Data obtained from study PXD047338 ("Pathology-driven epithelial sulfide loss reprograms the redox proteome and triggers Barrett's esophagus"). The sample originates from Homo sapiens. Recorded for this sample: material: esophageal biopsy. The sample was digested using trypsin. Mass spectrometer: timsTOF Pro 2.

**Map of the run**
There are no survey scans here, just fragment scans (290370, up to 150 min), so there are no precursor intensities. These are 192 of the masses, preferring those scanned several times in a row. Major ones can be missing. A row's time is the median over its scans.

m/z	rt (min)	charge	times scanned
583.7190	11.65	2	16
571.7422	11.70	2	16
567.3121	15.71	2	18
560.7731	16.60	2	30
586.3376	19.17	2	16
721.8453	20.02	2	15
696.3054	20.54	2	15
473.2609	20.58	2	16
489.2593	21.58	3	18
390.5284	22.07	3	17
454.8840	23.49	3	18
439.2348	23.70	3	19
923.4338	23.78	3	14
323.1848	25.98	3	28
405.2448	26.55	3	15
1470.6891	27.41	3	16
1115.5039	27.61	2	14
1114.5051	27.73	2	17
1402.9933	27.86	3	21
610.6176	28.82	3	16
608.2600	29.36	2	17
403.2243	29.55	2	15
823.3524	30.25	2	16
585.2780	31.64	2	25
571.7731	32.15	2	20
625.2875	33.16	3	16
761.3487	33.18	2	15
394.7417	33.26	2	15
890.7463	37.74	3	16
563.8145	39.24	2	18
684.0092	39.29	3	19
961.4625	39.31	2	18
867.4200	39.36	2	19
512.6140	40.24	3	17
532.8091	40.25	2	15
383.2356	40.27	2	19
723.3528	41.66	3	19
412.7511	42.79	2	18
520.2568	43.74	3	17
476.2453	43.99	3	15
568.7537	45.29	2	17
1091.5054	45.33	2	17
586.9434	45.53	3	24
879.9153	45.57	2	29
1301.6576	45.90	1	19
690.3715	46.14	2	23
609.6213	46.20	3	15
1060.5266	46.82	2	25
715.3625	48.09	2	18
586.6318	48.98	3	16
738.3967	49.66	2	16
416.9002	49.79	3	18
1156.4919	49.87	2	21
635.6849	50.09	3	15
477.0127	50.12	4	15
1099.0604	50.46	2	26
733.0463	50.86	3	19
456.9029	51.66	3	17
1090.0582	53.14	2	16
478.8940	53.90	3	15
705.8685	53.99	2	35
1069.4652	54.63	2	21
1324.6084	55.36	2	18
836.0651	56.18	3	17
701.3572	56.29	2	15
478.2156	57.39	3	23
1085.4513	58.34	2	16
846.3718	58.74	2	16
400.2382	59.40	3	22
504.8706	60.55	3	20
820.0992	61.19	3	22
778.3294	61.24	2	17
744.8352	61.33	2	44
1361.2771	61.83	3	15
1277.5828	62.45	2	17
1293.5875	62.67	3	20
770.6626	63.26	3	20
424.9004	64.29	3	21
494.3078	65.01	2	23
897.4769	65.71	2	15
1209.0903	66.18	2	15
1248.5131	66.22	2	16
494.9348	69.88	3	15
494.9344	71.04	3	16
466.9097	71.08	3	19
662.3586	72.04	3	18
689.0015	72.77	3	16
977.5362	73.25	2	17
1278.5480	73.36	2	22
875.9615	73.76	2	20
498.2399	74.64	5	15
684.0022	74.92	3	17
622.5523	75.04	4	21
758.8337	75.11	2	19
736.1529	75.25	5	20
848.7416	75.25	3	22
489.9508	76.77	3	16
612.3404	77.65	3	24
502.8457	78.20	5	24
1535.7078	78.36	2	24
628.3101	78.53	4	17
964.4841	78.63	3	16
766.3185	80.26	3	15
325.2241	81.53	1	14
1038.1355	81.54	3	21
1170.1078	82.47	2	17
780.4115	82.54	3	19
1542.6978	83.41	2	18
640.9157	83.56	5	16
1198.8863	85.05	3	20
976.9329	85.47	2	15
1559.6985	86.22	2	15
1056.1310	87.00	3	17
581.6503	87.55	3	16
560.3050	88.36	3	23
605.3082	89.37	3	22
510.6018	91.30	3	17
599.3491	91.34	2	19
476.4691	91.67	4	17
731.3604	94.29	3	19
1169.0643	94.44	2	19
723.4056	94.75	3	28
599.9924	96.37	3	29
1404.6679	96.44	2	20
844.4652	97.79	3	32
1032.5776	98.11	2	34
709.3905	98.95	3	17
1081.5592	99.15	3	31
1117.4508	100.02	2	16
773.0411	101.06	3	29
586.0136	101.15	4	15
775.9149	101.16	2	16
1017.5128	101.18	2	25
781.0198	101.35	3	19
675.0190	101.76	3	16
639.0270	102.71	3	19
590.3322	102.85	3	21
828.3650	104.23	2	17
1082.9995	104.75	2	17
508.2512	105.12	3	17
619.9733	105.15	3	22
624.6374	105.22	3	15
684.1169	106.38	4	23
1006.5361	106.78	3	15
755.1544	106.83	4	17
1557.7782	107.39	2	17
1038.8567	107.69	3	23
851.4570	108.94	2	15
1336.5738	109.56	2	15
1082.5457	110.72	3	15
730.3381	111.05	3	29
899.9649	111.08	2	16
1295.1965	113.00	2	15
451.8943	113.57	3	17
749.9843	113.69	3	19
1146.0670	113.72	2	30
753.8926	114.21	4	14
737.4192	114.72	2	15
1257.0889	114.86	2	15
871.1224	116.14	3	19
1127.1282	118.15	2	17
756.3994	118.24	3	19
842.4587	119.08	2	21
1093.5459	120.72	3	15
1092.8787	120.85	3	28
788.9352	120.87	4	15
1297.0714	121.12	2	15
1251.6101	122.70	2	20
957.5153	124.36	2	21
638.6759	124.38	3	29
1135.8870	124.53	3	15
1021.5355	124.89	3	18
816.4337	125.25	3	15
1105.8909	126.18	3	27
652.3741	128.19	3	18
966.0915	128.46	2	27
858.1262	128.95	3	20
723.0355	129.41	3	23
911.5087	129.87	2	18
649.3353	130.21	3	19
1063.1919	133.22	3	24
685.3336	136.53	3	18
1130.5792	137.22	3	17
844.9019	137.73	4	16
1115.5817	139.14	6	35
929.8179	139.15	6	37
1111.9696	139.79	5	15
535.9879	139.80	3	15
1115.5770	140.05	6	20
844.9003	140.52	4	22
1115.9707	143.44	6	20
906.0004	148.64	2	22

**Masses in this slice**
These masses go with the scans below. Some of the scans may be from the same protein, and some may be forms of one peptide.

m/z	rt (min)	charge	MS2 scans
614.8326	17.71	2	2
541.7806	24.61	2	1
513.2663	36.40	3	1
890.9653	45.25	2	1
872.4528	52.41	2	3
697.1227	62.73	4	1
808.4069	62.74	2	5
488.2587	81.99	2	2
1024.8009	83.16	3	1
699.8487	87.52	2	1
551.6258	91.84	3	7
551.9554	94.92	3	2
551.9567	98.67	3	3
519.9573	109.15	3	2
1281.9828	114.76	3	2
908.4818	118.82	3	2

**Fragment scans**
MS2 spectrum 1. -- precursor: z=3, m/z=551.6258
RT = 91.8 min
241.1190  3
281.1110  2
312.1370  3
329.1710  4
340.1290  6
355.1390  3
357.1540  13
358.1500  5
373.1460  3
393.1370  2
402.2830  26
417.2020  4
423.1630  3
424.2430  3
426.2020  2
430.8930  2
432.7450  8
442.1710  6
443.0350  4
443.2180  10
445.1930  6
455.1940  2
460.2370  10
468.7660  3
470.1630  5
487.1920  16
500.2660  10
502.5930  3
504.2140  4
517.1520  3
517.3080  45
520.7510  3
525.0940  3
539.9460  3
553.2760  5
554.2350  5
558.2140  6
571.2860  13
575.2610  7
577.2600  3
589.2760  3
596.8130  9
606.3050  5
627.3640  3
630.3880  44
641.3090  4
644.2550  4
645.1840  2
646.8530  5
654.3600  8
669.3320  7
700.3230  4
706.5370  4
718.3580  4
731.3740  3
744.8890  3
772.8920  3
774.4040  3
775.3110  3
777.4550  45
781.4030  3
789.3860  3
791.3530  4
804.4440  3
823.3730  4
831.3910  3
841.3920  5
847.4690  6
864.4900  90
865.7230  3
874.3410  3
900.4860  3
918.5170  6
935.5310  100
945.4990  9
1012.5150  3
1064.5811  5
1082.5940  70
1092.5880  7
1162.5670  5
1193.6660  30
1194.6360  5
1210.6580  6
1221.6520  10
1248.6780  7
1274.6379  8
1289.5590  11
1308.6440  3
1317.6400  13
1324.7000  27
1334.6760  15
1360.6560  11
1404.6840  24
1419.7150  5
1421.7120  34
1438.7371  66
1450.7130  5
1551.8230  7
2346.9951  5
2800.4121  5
Interpretation: TLNNQFASFIDKVR (near certain)
Peaks accounted for:
  402.2830 y_3
  517.3080 y_4
  630.3880 y_5
  777.4550 y_6
  864.4900 y_7
  432.7450 y_7^2+
  935.5310 y_8
  1082.5940 y_9
  1210.6580 y_10
  1324.7000 y_11
  1438.7371 y_12
  1551.8230 y_13
  443.2180 b_4
  571.2860 b_5
  718.3580 b_6
  789.3860 b_7
  847.4690 y_7-NH3
  424.2430 y_7-NH3^2+
  918.5170 y_8-NH3
  1064.5811 y_9-H2O
  1421.7120 y_12-NH3
  426.2020 b_4-NH3
  553.2760 b_5-H2O
  731.3740 b_13-NH3^2+

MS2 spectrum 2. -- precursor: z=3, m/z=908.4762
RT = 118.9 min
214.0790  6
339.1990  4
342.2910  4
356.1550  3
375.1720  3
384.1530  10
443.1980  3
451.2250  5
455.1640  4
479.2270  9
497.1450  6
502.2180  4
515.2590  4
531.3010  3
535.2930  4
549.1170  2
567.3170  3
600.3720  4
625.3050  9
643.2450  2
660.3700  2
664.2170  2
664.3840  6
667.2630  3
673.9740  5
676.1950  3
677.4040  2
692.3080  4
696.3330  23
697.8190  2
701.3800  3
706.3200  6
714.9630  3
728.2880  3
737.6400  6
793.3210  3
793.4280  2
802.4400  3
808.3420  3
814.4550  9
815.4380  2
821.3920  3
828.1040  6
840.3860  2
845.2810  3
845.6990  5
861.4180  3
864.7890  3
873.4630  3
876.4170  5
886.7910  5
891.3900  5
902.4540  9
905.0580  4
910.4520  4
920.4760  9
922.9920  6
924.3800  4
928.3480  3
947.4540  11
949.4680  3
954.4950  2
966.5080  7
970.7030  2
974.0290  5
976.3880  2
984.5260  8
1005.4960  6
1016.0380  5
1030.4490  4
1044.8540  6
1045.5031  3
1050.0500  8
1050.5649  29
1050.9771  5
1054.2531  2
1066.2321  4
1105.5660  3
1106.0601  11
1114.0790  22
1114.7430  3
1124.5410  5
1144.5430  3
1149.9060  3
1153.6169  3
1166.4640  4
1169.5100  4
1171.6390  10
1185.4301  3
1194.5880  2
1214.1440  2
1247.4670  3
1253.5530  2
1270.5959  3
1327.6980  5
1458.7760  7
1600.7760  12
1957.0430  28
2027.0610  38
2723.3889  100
Interpretation: (pyro)-QNASLQAAITDAEQRGELALKDAQAK (very likely)
Peaks accounted for:
  660.3700 y_6
  814.4550 y_15^2+
  1957.0430 y_18
  1050.0500 y_20^2+
  1114.0790 y_21^2+
  1214.1440 y_23^2+
  384.1530 b_4
  625.3050 b_6
  696.3330 b_7
  535.2930 y_10-NH3^2+
  1105.5660 y_21-NH3^2+
  479.2270 b_5-H2O
  356.1550 a_4
  902.4540 parent-H2O^3+
  2723.3889 parent

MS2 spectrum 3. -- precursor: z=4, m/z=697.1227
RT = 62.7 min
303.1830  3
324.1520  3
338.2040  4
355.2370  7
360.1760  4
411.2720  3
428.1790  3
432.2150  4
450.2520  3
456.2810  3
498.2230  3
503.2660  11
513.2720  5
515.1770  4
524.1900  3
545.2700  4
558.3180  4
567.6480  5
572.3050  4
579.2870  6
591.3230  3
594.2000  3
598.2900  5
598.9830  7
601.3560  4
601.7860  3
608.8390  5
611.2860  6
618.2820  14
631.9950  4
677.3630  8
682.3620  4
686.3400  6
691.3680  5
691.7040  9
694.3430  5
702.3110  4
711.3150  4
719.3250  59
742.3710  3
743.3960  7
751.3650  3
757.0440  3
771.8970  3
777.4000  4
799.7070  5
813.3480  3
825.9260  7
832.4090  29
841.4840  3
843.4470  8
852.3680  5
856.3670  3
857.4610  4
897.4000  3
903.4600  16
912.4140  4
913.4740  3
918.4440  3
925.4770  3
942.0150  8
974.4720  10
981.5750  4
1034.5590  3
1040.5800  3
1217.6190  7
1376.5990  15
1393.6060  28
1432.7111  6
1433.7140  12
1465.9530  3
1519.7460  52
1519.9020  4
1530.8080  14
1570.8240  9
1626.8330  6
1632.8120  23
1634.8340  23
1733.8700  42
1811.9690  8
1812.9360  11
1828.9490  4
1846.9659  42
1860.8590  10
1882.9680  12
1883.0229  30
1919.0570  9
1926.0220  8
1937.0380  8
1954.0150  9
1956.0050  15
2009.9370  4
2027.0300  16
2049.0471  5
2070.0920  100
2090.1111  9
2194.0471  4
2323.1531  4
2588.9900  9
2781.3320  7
Interpretation: LQSQTENLKKQNASLQAAITDAEQR (very likely)
Peaks accounted for:
  303.1830 y_2
  432.2150 y_3
  503.2660 y_4
  618.2820 y_5
  719.3250 y_6
  360.1760 y_6^2+
  832.4090 y_7
  903.4600 y_8
  974.4720 y_9
  743.3960 y_20^3+
  1570.8240 b_14
  1811.9690 b_16
  1883.0229 b_17
  942.0150 b_17^2+
  1954.0150 b_18
  702.3110 y_6-NH3
  513.2720 b_9-NH3^2+
  777.4000 b_14-NH3^2+
  1937.0380 b_18-NH3
Apparently also in the isolation window: QLLTLSSELSQARDENKR [z=3] - b_3 355.2370, b_4 456.2810, y_12 1432.7111, y_13 1519.7460, y_16 1846.9659

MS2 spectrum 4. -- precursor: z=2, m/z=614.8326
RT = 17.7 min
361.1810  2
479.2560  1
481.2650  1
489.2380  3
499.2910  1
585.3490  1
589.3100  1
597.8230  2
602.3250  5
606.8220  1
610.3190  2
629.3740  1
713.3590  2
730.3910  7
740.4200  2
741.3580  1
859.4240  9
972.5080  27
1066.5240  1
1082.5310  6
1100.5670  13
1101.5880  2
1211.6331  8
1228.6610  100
Interpretation: KQLEQLQGER (near certain)
Peaks accounted for:
  361.1810 y_3
  489.2380 y_4
  602.3250 y_5
  730.3910 y_6
  859.4240 y_7
  972.5080 y_8
  1100.5670 y_9
  499.2910 b_4
  740.4200 b_6
  713.3590 y_6-NH3
  610.3190 b_5-NH3
  1228.6610 parent

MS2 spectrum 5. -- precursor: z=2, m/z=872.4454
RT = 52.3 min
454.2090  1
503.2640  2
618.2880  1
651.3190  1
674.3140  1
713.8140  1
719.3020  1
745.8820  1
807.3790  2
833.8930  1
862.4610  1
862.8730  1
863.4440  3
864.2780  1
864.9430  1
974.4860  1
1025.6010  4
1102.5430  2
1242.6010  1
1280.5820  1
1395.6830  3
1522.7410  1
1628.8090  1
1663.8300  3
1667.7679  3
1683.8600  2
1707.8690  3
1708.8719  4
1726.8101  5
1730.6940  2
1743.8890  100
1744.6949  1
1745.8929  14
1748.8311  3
Relative to scan 3, the neutral mass is about 1041.59 Da lighter. The peaks in common include scan 3's y_4, y_5 and y_9.
Interpretation: KQNASLQAAITDAEQR (very likely)
Peaks accounted for:
  503.2640 y_4
  618.2880 y_5
  974.4860 y_9
  1102.5430 y_10
  863.4440 parent-H2O^2+
  1743.8890 parent

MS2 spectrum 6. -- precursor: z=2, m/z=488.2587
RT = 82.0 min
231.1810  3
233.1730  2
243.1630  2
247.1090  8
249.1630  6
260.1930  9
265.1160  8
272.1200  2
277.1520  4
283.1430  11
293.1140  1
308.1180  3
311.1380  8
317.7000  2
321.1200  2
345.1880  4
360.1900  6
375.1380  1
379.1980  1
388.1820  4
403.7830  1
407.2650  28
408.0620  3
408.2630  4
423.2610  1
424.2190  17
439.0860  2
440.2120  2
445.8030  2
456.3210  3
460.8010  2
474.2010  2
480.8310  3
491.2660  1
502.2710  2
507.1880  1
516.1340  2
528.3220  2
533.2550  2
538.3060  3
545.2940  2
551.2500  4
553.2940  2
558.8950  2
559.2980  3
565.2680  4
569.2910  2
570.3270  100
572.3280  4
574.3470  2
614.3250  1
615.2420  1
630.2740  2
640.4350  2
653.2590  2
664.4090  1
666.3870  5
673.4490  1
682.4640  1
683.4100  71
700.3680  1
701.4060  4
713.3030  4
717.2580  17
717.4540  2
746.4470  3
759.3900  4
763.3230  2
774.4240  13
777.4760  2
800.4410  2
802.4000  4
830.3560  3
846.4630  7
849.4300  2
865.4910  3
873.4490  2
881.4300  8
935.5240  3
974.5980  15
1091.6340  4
Interpretation: EYLYFLK (near certain)
Peaks accounted for:
  260.1930 y_2
  407.2650 y_3
  570.3270 y_4
  683.4100 y_5
  846.4630 y_6
  293.1140 b_2
  553.2940 y_4-NH3
  277.1520 y_4-NH3^2+
  666.3870 y_5-NH3
  388.1820 b_3-H2O
  551.2500 b_4-H2O
  265.1160 a_2
  283.1430 int YF-CO
  311.1380 int YF
  424.2190 int LYF

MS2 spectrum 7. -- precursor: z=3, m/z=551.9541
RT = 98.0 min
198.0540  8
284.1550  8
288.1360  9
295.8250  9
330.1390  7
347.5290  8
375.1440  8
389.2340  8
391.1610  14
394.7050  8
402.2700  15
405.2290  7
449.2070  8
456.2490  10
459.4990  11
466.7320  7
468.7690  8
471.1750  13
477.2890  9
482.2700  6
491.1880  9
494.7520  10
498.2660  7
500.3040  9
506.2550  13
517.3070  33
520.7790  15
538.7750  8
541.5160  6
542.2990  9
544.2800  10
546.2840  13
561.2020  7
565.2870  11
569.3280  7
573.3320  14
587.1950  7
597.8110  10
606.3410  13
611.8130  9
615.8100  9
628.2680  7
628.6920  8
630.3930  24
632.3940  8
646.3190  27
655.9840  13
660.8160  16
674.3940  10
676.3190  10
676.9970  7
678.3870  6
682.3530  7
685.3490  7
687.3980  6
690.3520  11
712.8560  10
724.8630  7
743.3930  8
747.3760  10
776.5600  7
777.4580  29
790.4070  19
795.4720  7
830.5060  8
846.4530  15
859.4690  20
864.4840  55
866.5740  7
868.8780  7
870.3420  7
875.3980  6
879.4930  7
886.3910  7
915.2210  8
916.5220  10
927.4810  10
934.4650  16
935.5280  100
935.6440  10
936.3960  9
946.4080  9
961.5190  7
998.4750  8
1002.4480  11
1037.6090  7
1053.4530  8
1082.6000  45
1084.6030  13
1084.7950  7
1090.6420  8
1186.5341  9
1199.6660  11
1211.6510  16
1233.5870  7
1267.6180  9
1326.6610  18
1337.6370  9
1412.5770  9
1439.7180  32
Against scan 1, the neutral mass is about 0.98 Da heavier. Shared peaks include scan 1's y_4, y_5, y_6, y_7, y_8 and y_9. Moved by the same mass: scan 1's y_12 to 1439.7180.
Interpretation: TLN(deam)NQFASFIDKVR (toss-up); or TLNN(deam)QFASFIDKVR (long shot); or TLNNQ(deam)FASFIDKVR (long shot)
The site of the modification is ambiguous.
Peaks accounted for, assuming the first:
  517.3070 y_4
  630.3930 y_5
  777.4580 y_6
  389.2340 y_6^2+
  864.4840 y_7
  935.5280 y_8
  1082.6000 y_9
  1439.7180 y_12
  546.2840 parent-NH3^3+

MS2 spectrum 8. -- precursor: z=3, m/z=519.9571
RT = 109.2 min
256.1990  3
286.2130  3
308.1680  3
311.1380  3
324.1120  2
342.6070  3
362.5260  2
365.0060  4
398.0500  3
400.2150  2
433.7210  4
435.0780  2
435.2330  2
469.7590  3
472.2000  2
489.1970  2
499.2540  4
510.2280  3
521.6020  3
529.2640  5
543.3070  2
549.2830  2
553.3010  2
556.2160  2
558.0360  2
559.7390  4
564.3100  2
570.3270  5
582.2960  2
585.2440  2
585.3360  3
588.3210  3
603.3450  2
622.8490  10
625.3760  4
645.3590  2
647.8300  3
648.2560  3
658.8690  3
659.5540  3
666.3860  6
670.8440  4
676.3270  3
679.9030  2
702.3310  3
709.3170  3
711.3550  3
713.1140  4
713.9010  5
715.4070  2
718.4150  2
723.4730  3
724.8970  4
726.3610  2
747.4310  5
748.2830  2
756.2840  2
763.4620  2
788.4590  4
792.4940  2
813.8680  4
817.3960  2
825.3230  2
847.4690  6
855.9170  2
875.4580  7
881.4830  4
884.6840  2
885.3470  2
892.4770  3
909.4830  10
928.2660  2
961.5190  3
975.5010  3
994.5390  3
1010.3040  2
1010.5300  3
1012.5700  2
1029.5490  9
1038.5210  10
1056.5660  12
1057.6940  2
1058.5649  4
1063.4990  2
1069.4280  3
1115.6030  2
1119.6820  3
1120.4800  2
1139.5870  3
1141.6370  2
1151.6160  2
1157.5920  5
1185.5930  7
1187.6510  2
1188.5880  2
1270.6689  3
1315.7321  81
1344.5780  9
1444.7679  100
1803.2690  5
Interpretation: LEALREYLYFLK (near certain)
Peaks accounted for:
  570.3270 y_4
  975.5010 y_7
  622.8490 y_9^2+
  1315.7321 y_10
  1444.7679 y_11
  875.4580 b_7
  1151.6160 b_9
  553.3010 y_4-NH3
  666.3860 y_5-NH3
  713.9010 y_11-H2O^2+
  311.1380 int YF

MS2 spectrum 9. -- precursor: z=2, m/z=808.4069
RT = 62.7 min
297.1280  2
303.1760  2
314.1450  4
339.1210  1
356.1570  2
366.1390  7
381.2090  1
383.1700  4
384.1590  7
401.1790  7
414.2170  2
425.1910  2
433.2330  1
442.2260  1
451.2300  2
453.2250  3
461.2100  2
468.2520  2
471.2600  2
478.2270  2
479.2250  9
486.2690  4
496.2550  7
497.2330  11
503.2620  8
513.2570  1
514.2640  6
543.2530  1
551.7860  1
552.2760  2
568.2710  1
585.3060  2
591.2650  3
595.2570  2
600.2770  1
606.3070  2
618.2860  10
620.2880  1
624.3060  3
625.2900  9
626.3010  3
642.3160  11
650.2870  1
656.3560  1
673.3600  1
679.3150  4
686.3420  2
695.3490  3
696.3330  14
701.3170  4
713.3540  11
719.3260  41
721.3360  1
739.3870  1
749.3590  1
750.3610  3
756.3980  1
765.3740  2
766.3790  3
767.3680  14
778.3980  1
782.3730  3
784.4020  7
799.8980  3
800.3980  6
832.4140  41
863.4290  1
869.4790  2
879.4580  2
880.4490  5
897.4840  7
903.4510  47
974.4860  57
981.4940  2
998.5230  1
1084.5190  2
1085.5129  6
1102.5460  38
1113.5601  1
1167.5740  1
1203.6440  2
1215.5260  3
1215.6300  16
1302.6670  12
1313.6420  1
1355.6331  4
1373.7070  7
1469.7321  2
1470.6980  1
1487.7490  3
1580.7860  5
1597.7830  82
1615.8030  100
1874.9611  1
Against scan 5, the neutral mass is about 128.08 Da lighter. Recurring here: scan 5's y_4, y_5, y_9 and y_10.
Interpretation: QNASLQAAITDAEQR (near certain)
Peaks accounted for:
  303.1760 y_2
  503.2620 y_4
  618.2860 y_5
  719.3260 y_6
  832.4140 y_7
  903.4510 y_8
  974.4860 y_9
  1102.5460 y_10
  551.7860 y_10^2+
  1215.6300 y_11
  1302.6670 y_12
  1373.7070 y_13
  1487.7490 y_14
  314.1450 b_3
  401.1790 b_4
  514.2640 b_5
  642.3160 b_6
  713.3540 b_7
  784.4020 b_8
  897.4840 b_9
  998.5230 b_10
  1113.5601 b_11
  1313.6420 b_13
  414.2170 y_3-H2O
  600.2770 y_5-H2O
  701.3170 y_6-H2O
  1084.5190 y_10-H2O
  1085.5129 y_10-NH3
  1469.7321 y_14-H2O
  1470.6980 y_14-NH3
  383.1700 b_4-H2O
  384.1590 b_4-NH3
  496.2550 b_5-H2O
  497.2330 b_5-NH3
  624.3060 b_6-H2O
  625.2900 b_6-NH3
  695.3490 b_7-H2O
  696.3330 b_7-NH3
  766.3790 b_8-H2O
  767.3680 b_8-NH3
  879.4580 b_9-H2O
  880.4490 b_9-NH3
  981.4940 b_10-NH3
  1167.5740 b_12-NH3
  486.2690 a_5
  756.3980 a_8
  799.8980 parent-NH3^2+
  1615.8030 parent

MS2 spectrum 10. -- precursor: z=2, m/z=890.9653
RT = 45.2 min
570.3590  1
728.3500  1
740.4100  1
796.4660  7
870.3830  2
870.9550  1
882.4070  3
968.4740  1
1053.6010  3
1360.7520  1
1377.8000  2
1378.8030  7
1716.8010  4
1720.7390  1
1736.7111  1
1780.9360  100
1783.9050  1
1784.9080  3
Interpretation: GSASTPVQGSIPEGKPLR (toss-up)
Peaks accounted for:
  796.4660 y_7
  1053.6010 y_10
  1377.8000 y_13
  728.3500 b_8
  1360.7520 y_13-NH3
  968.4740 b_11-NH3

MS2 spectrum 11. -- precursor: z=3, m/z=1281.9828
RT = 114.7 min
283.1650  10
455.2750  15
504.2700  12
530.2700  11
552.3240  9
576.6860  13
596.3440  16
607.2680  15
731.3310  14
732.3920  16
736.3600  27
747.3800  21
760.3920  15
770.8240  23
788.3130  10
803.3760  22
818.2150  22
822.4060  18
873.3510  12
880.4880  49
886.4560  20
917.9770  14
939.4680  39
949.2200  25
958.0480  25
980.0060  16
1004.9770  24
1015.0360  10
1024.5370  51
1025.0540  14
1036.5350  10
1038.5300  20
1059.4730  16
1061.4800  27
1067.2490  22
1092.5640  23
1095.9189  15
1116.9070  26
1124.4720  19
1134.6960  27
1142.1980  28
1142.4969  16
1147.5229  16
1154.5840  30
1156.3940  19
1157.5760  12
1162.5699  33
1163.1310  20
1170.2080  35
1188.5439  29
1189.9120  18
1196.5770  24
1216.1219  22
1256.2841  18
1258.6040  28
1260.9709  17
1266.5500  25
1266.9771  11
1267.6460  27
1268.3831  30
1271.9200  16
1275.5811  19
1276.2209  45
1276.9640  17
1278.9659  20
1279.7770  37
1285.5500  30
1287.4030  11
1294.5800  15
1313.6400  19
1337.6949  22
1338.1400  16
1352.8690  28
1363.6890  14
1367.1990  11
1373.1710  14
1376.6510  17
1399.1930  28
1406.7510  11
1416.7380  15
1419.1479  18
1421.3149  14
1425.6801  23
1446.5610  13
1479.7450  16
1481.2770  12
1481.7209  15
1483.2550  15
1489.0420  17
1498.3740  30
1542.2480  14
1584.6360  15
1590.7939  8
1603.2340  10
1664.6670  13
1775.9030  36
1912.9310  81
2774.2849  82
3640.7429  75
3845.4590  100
Interpretation: LGQRPLSQPAGISTNPFM(ox)TGPSSSPFASKPPTTNPFL (very likely)
Peaks accounted for:
  886.4560 y_8
  1416.7380 y_13
  1590.7939 y_15
  1162.5699 y_22^2+
  1313.6400 y_25^2+
  455.2750 b_4
  552.3240 b_5
  880.4880 b_8
  1406.7510 b_14
  1479.7450 b_29^2+
  1425.6801 y_28-NH3^2+
  1363.6890 b_27-NH3^2+

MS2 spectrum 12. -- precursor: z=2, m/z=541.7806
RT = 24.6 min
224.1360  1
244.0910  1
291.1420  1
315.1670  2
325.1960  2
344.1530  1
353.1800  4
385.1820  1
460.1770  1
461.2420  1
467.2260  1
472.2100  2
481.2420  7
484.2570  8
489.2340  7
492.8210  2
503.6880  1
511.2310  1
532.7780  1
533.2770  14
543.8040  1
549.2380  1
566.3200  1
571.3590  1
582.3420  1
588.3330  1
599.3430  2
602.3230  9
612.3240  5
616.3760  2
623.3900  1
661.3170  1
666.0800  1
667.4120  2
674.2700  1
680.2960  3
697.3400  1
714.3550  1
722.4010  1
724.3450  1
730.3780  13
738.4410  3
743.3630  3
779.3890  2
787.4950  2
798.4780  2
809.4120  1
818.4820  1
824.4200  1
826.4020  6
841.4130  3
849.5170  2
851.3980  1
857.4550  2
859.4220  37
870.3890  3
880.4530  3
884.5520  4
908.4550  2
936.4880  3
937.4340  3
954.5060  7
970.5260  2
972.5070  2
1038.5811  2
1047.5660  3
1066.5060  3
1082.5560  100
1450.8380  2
Interpretation: none found

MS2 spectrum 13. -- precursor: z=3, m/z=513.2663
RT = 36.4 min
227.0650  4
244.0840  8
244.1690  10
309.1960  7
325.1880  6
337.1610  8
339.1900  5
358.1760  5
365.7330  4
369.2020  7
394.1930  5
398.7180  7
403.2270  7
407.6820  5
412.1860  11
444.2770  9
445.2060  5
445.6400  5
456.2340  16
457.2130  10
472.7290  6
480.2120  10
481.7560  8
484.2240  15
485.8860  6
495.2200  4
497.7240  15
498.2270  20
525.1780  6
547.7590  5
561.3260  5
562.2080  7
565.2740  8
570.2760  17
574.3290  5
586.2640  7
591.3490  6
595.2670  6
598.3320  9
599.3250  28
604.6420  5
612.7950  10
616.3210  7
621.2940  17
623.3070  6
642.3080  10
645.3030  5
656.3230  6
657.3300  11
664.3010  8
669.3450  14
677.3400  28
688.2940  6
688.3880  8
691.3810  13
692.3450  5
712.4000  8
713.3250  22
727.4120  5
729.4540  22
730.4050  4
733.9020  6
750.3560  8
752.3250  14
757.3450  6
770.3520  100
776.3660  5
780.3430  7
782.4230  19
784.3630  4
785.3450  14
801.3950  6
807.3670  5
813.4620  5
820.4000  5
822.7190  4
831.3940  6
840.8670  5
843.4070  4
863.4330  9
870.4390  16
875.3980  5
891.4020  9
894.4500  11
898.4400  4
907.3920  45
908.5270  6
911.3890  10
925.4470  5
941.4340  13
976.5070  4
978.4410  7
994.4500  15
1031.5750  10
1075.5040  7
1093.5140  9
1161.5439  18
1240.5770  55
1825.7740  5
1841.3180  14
Interpretation: ALIFVSHGAGEHSGR (near certain)
Peaks accounted for:
  456.2340 y_4
  642.3080 y_6
  713.3250 y_7
  770.3520 y_8
  994.4500 y_10
  497.7240 y_10^2+
  1093.5140 y_11
  1240.5770 y_12
  677.3400 y_13^2+
  445.2060 y_9-H2O^2+
  1075.5040 y_11-H2O

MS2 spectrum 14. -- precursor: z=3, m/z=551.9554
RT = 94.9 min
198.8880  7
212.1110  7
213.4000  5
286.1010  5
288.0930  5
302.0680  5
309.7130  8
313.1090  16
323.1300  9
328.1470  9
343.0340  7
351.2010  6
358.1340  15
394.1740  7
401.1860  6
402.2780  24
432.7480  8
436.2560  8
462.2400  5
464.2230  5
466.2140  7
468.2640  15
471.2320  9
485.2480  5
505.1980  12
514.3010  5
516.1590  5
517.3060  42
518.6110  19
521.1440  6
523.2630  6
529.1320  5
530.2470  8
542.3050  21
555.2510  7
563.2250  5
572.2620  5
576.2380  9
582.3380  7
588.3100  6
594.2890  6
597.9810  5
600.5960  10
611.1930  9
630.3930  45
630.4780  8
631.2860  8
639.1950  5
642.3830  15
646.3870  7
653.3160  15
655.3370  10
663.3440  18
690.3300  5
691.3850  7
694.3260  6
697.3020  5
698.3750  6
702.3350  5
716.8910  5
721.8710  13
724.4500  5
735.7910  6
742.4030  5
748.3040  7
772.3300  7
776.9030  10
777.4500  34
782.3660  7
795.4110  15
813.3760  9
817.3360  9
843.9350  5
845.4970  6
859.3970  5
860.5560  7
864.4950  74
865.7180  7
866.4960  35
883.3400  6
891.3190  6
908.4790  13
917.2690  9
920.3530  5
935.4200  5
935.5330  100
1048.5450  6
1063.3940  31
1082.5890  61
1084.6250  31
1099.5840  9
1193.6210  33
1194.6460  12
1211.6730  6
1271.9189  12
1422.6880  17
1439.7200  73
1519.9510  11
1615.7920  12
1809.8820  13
Against scan 1, the neutral mass is about 0.99 Da heavier. The peaks in common include that scan's y_3, y_4, y_5, y_6, y_7, y_7^2+, y_8 and y_9. Moved by the same mass: that scan's b_5 to 572.2620, y_12 to 1439.7200.
Interpretation: TLNN(deam)QFASFIDKVR (likely); or TLNNQ(deam)FASFIDKVR (long shot); or TLN(deam)NQFASFIDKVR (long shot)
The site of the modification is ambiguous.
Peaks accounted for, assuming the first:
  402.2780 y_3
  517.3060 y_4
  630.3930 y_5
  777.4500 y_6
  864.4950 y_7
  432.7480 y_7^2+
  935.5330 y_8
  468.2640 y_8^2+
  1082.5890 y_9
  663.3440 y_11^2+
  1439.7200 y_12
  776.9030 y_13^2+
  572.2620 b_5
  1193.6210 y_10-NH3
  1422.6880 y_12-NH3
  859.3970 b_8-H2O
  358.1340 int NN(deam)Q
  505.1980 int NN(deam)QF

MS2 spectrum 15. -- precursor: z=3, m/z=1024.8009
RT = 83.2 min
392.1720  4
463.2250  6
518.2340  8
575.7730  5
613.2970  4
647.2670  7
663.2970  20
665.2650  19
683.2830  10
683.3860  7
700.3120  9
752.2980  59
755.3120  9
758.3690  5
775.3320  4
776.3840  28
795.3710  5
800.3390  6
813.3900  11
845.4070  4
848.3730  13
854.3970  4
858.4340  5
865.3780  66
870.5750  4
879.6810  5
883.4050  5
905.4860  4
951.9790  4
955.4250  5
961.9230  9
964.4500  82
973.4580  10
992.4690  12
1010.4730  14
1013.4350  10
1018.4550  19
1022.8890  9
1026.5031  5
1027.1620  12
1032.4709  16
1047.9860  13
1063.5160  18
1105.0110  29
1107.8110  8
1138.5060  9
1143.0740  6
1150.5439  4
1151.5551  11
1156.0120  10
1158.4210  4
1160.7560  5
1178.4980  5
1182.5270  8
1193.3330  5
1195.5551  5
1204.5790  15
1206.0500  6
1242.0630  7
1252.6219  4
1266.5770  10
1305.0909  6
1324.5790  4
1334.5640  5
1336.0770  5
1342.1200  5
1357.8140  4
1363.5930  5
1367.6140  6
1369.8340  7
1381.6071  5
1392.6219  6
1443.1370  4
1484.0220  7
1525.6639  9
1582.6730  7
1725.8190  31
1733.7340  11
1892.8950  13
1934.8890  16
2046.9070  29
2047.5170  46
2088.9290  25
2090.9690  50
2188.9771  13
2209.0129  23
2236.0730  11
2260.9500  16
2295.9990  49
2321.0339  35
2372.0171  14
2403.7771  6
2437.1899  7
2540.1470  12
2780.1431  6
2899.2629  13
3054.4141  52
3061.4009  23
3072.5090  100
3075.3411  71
Interpretation: HLNEEELGQLQTQASDT(fo)SVVLSM(ox)DNNR (long shot); or HLNEEELGQLQT(fo)QASDTSVVLSM(ox)DNNR (long shot); or HLNEEELGQLQTQAS(fo)DTSVVLSM(ox)DNNR (long shot)
The site of the modification is ambiguous.
Peaks accounted for, assuming the first:
  518.2340 y_4
  665.2650 y_5
  752.2980 y_6
  865.3780 y_7
  964.4500 y_8
  1063.5160 y_9
  1150.5439 y_10
  575.7730 y_10^2+
  955.4250 y_17^2+
  961.9230 b_17^2+
  1204.5790 b_22^2+
  1392.6219 b_25^2+
  848.3730 b_7-NH3
  1032.4709 b_9-H2O
  2090.9690 b_19-H2O
  1195.5551 b_22-H2O^2+

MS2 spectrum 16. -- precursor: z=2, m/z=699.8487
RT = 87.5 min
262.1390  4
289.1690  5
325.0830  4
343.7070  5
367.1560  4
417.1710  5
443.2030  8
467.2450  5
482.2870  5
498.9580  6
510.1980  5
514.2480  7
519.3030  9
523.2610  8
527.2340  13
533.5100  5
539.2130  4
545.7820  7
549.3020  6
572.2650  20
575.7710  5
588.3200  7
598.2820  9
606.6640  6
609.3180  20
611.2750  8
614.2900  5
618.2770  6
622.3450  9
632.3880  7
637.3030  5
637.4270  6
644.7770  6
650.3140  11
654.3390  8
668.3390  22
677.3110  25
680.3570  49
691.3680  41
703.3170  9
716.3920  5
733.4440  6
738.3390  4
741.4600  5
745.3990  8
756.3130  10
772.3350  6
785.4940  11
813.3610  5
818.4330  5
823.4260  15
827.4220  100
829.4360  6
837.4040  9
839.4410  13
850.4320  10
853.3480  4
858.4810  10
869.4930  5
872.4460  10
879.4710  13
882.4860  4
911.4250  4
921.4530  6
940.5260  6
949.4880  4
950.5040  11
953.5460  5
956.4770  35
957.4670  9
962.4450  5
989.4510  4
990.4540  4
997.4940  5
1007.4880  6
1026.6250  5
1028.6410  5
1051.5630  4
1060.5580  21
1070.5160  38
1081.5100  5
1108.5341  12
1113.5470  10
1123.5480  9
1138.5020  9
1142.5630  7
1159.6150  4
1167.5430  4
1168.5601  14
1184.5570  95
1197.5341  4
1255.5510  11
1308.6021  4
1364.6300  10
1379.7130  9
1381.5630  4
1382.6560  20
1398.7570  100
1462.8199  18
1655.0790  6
Against scan 1, the neutral mass is about 254.17 Da lighter. Moved by the same mass: scan 1's y_10 to 956.4770 (y_8 here), y_11 to 1070.5160 (y_9 here), y_12 to 1184.5570 (y_10 here).
Interpretation: TLNNQ(deam)FASFIDK (very likely); or TLNN(deam)QFASFIDK (long shot)
The site of the modification is ambiguous.
Peaks accounted for, assuming the first:
  262.1390 y_2
  609.3180 y_5
  680.3570 y_6
  827.4220 y_7
  956.4770 y_8
  1070.5160 y_9
  1184.5570 y_10
  572.2650 b_5
  1167.5430 y_10-NH3

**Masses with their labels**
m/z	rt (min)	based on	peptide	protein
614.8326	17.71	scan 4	KQLEQLQGER	KRT78 (or a close relative), a contaminant
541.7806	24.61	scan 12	no label	-
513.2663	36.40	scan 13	ALIFVSHGAGEHSGR	MGLL
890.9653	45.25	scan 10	GSASTPVQGSIPEGKPLR (uncertain)	AGFG2, if the peptide is right
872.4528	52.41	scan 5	KQNASLQAAITDAEQR	KRT78 (or a close relative), a contaminant
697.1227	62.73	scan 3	LQSQTENLKKQNASLQAAITDAEQR	KRT78 (or a close relative), a contaminant
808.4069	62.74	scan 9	QNASLQAAITDAEQR	KRT78 (or a close relative), a contaminant
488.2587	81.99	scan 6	EYLYFLK	KRT78 (or a close relative), a contaminant
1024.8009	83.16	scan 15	HLNEEELGQLQTQASDT(fo)SVVLSM(ox)DNNR (only a guess)	KRT78 (or a close relative), a contaminant, if the peptide is right
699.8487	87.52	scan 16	TLNNQ(deam)FASFIDK (site uncertain)	KRT78 (or a close relative), a contaminant
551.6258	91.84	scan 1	TLNNQFASFIDKVR	KRT78 (or a close relative), a contaminant
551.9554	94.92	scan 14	TLNN(deam)QFASFIDKVR (site uncertain)	KRT78 (or a close relative), a contaminant
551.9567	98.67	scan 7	TLN(deam)NQFASFIDKVR (site uncertain)	KRT78 (or a close relative), a contaminant
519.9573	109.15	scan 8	LEALREYLYFLK	KRT78 (or a close relative), a contaminant
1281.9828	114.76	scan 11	LGQRPLSQPAGISTNPFM(ox)TGPSSSPFASKPPTTNPFL	AGFG2
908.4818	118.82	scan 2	(pyro)-QNASLQAAITDAEQRGELALKDAQAK	KRT78 (or a close relative), a contaminant

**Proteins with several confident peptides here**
- Scans 1, 2, 3, 4, 5, 6, 7, 8, 9, 14 and 16: 9 peptides of Keratin, type II cytoskeletal 78 (KRT78, Q8N1N4), a common contaminant. These scans cover residues 117-130, 171-180, 236-247 and 339-374 of its 520 residues. Scan 15 may belong here too.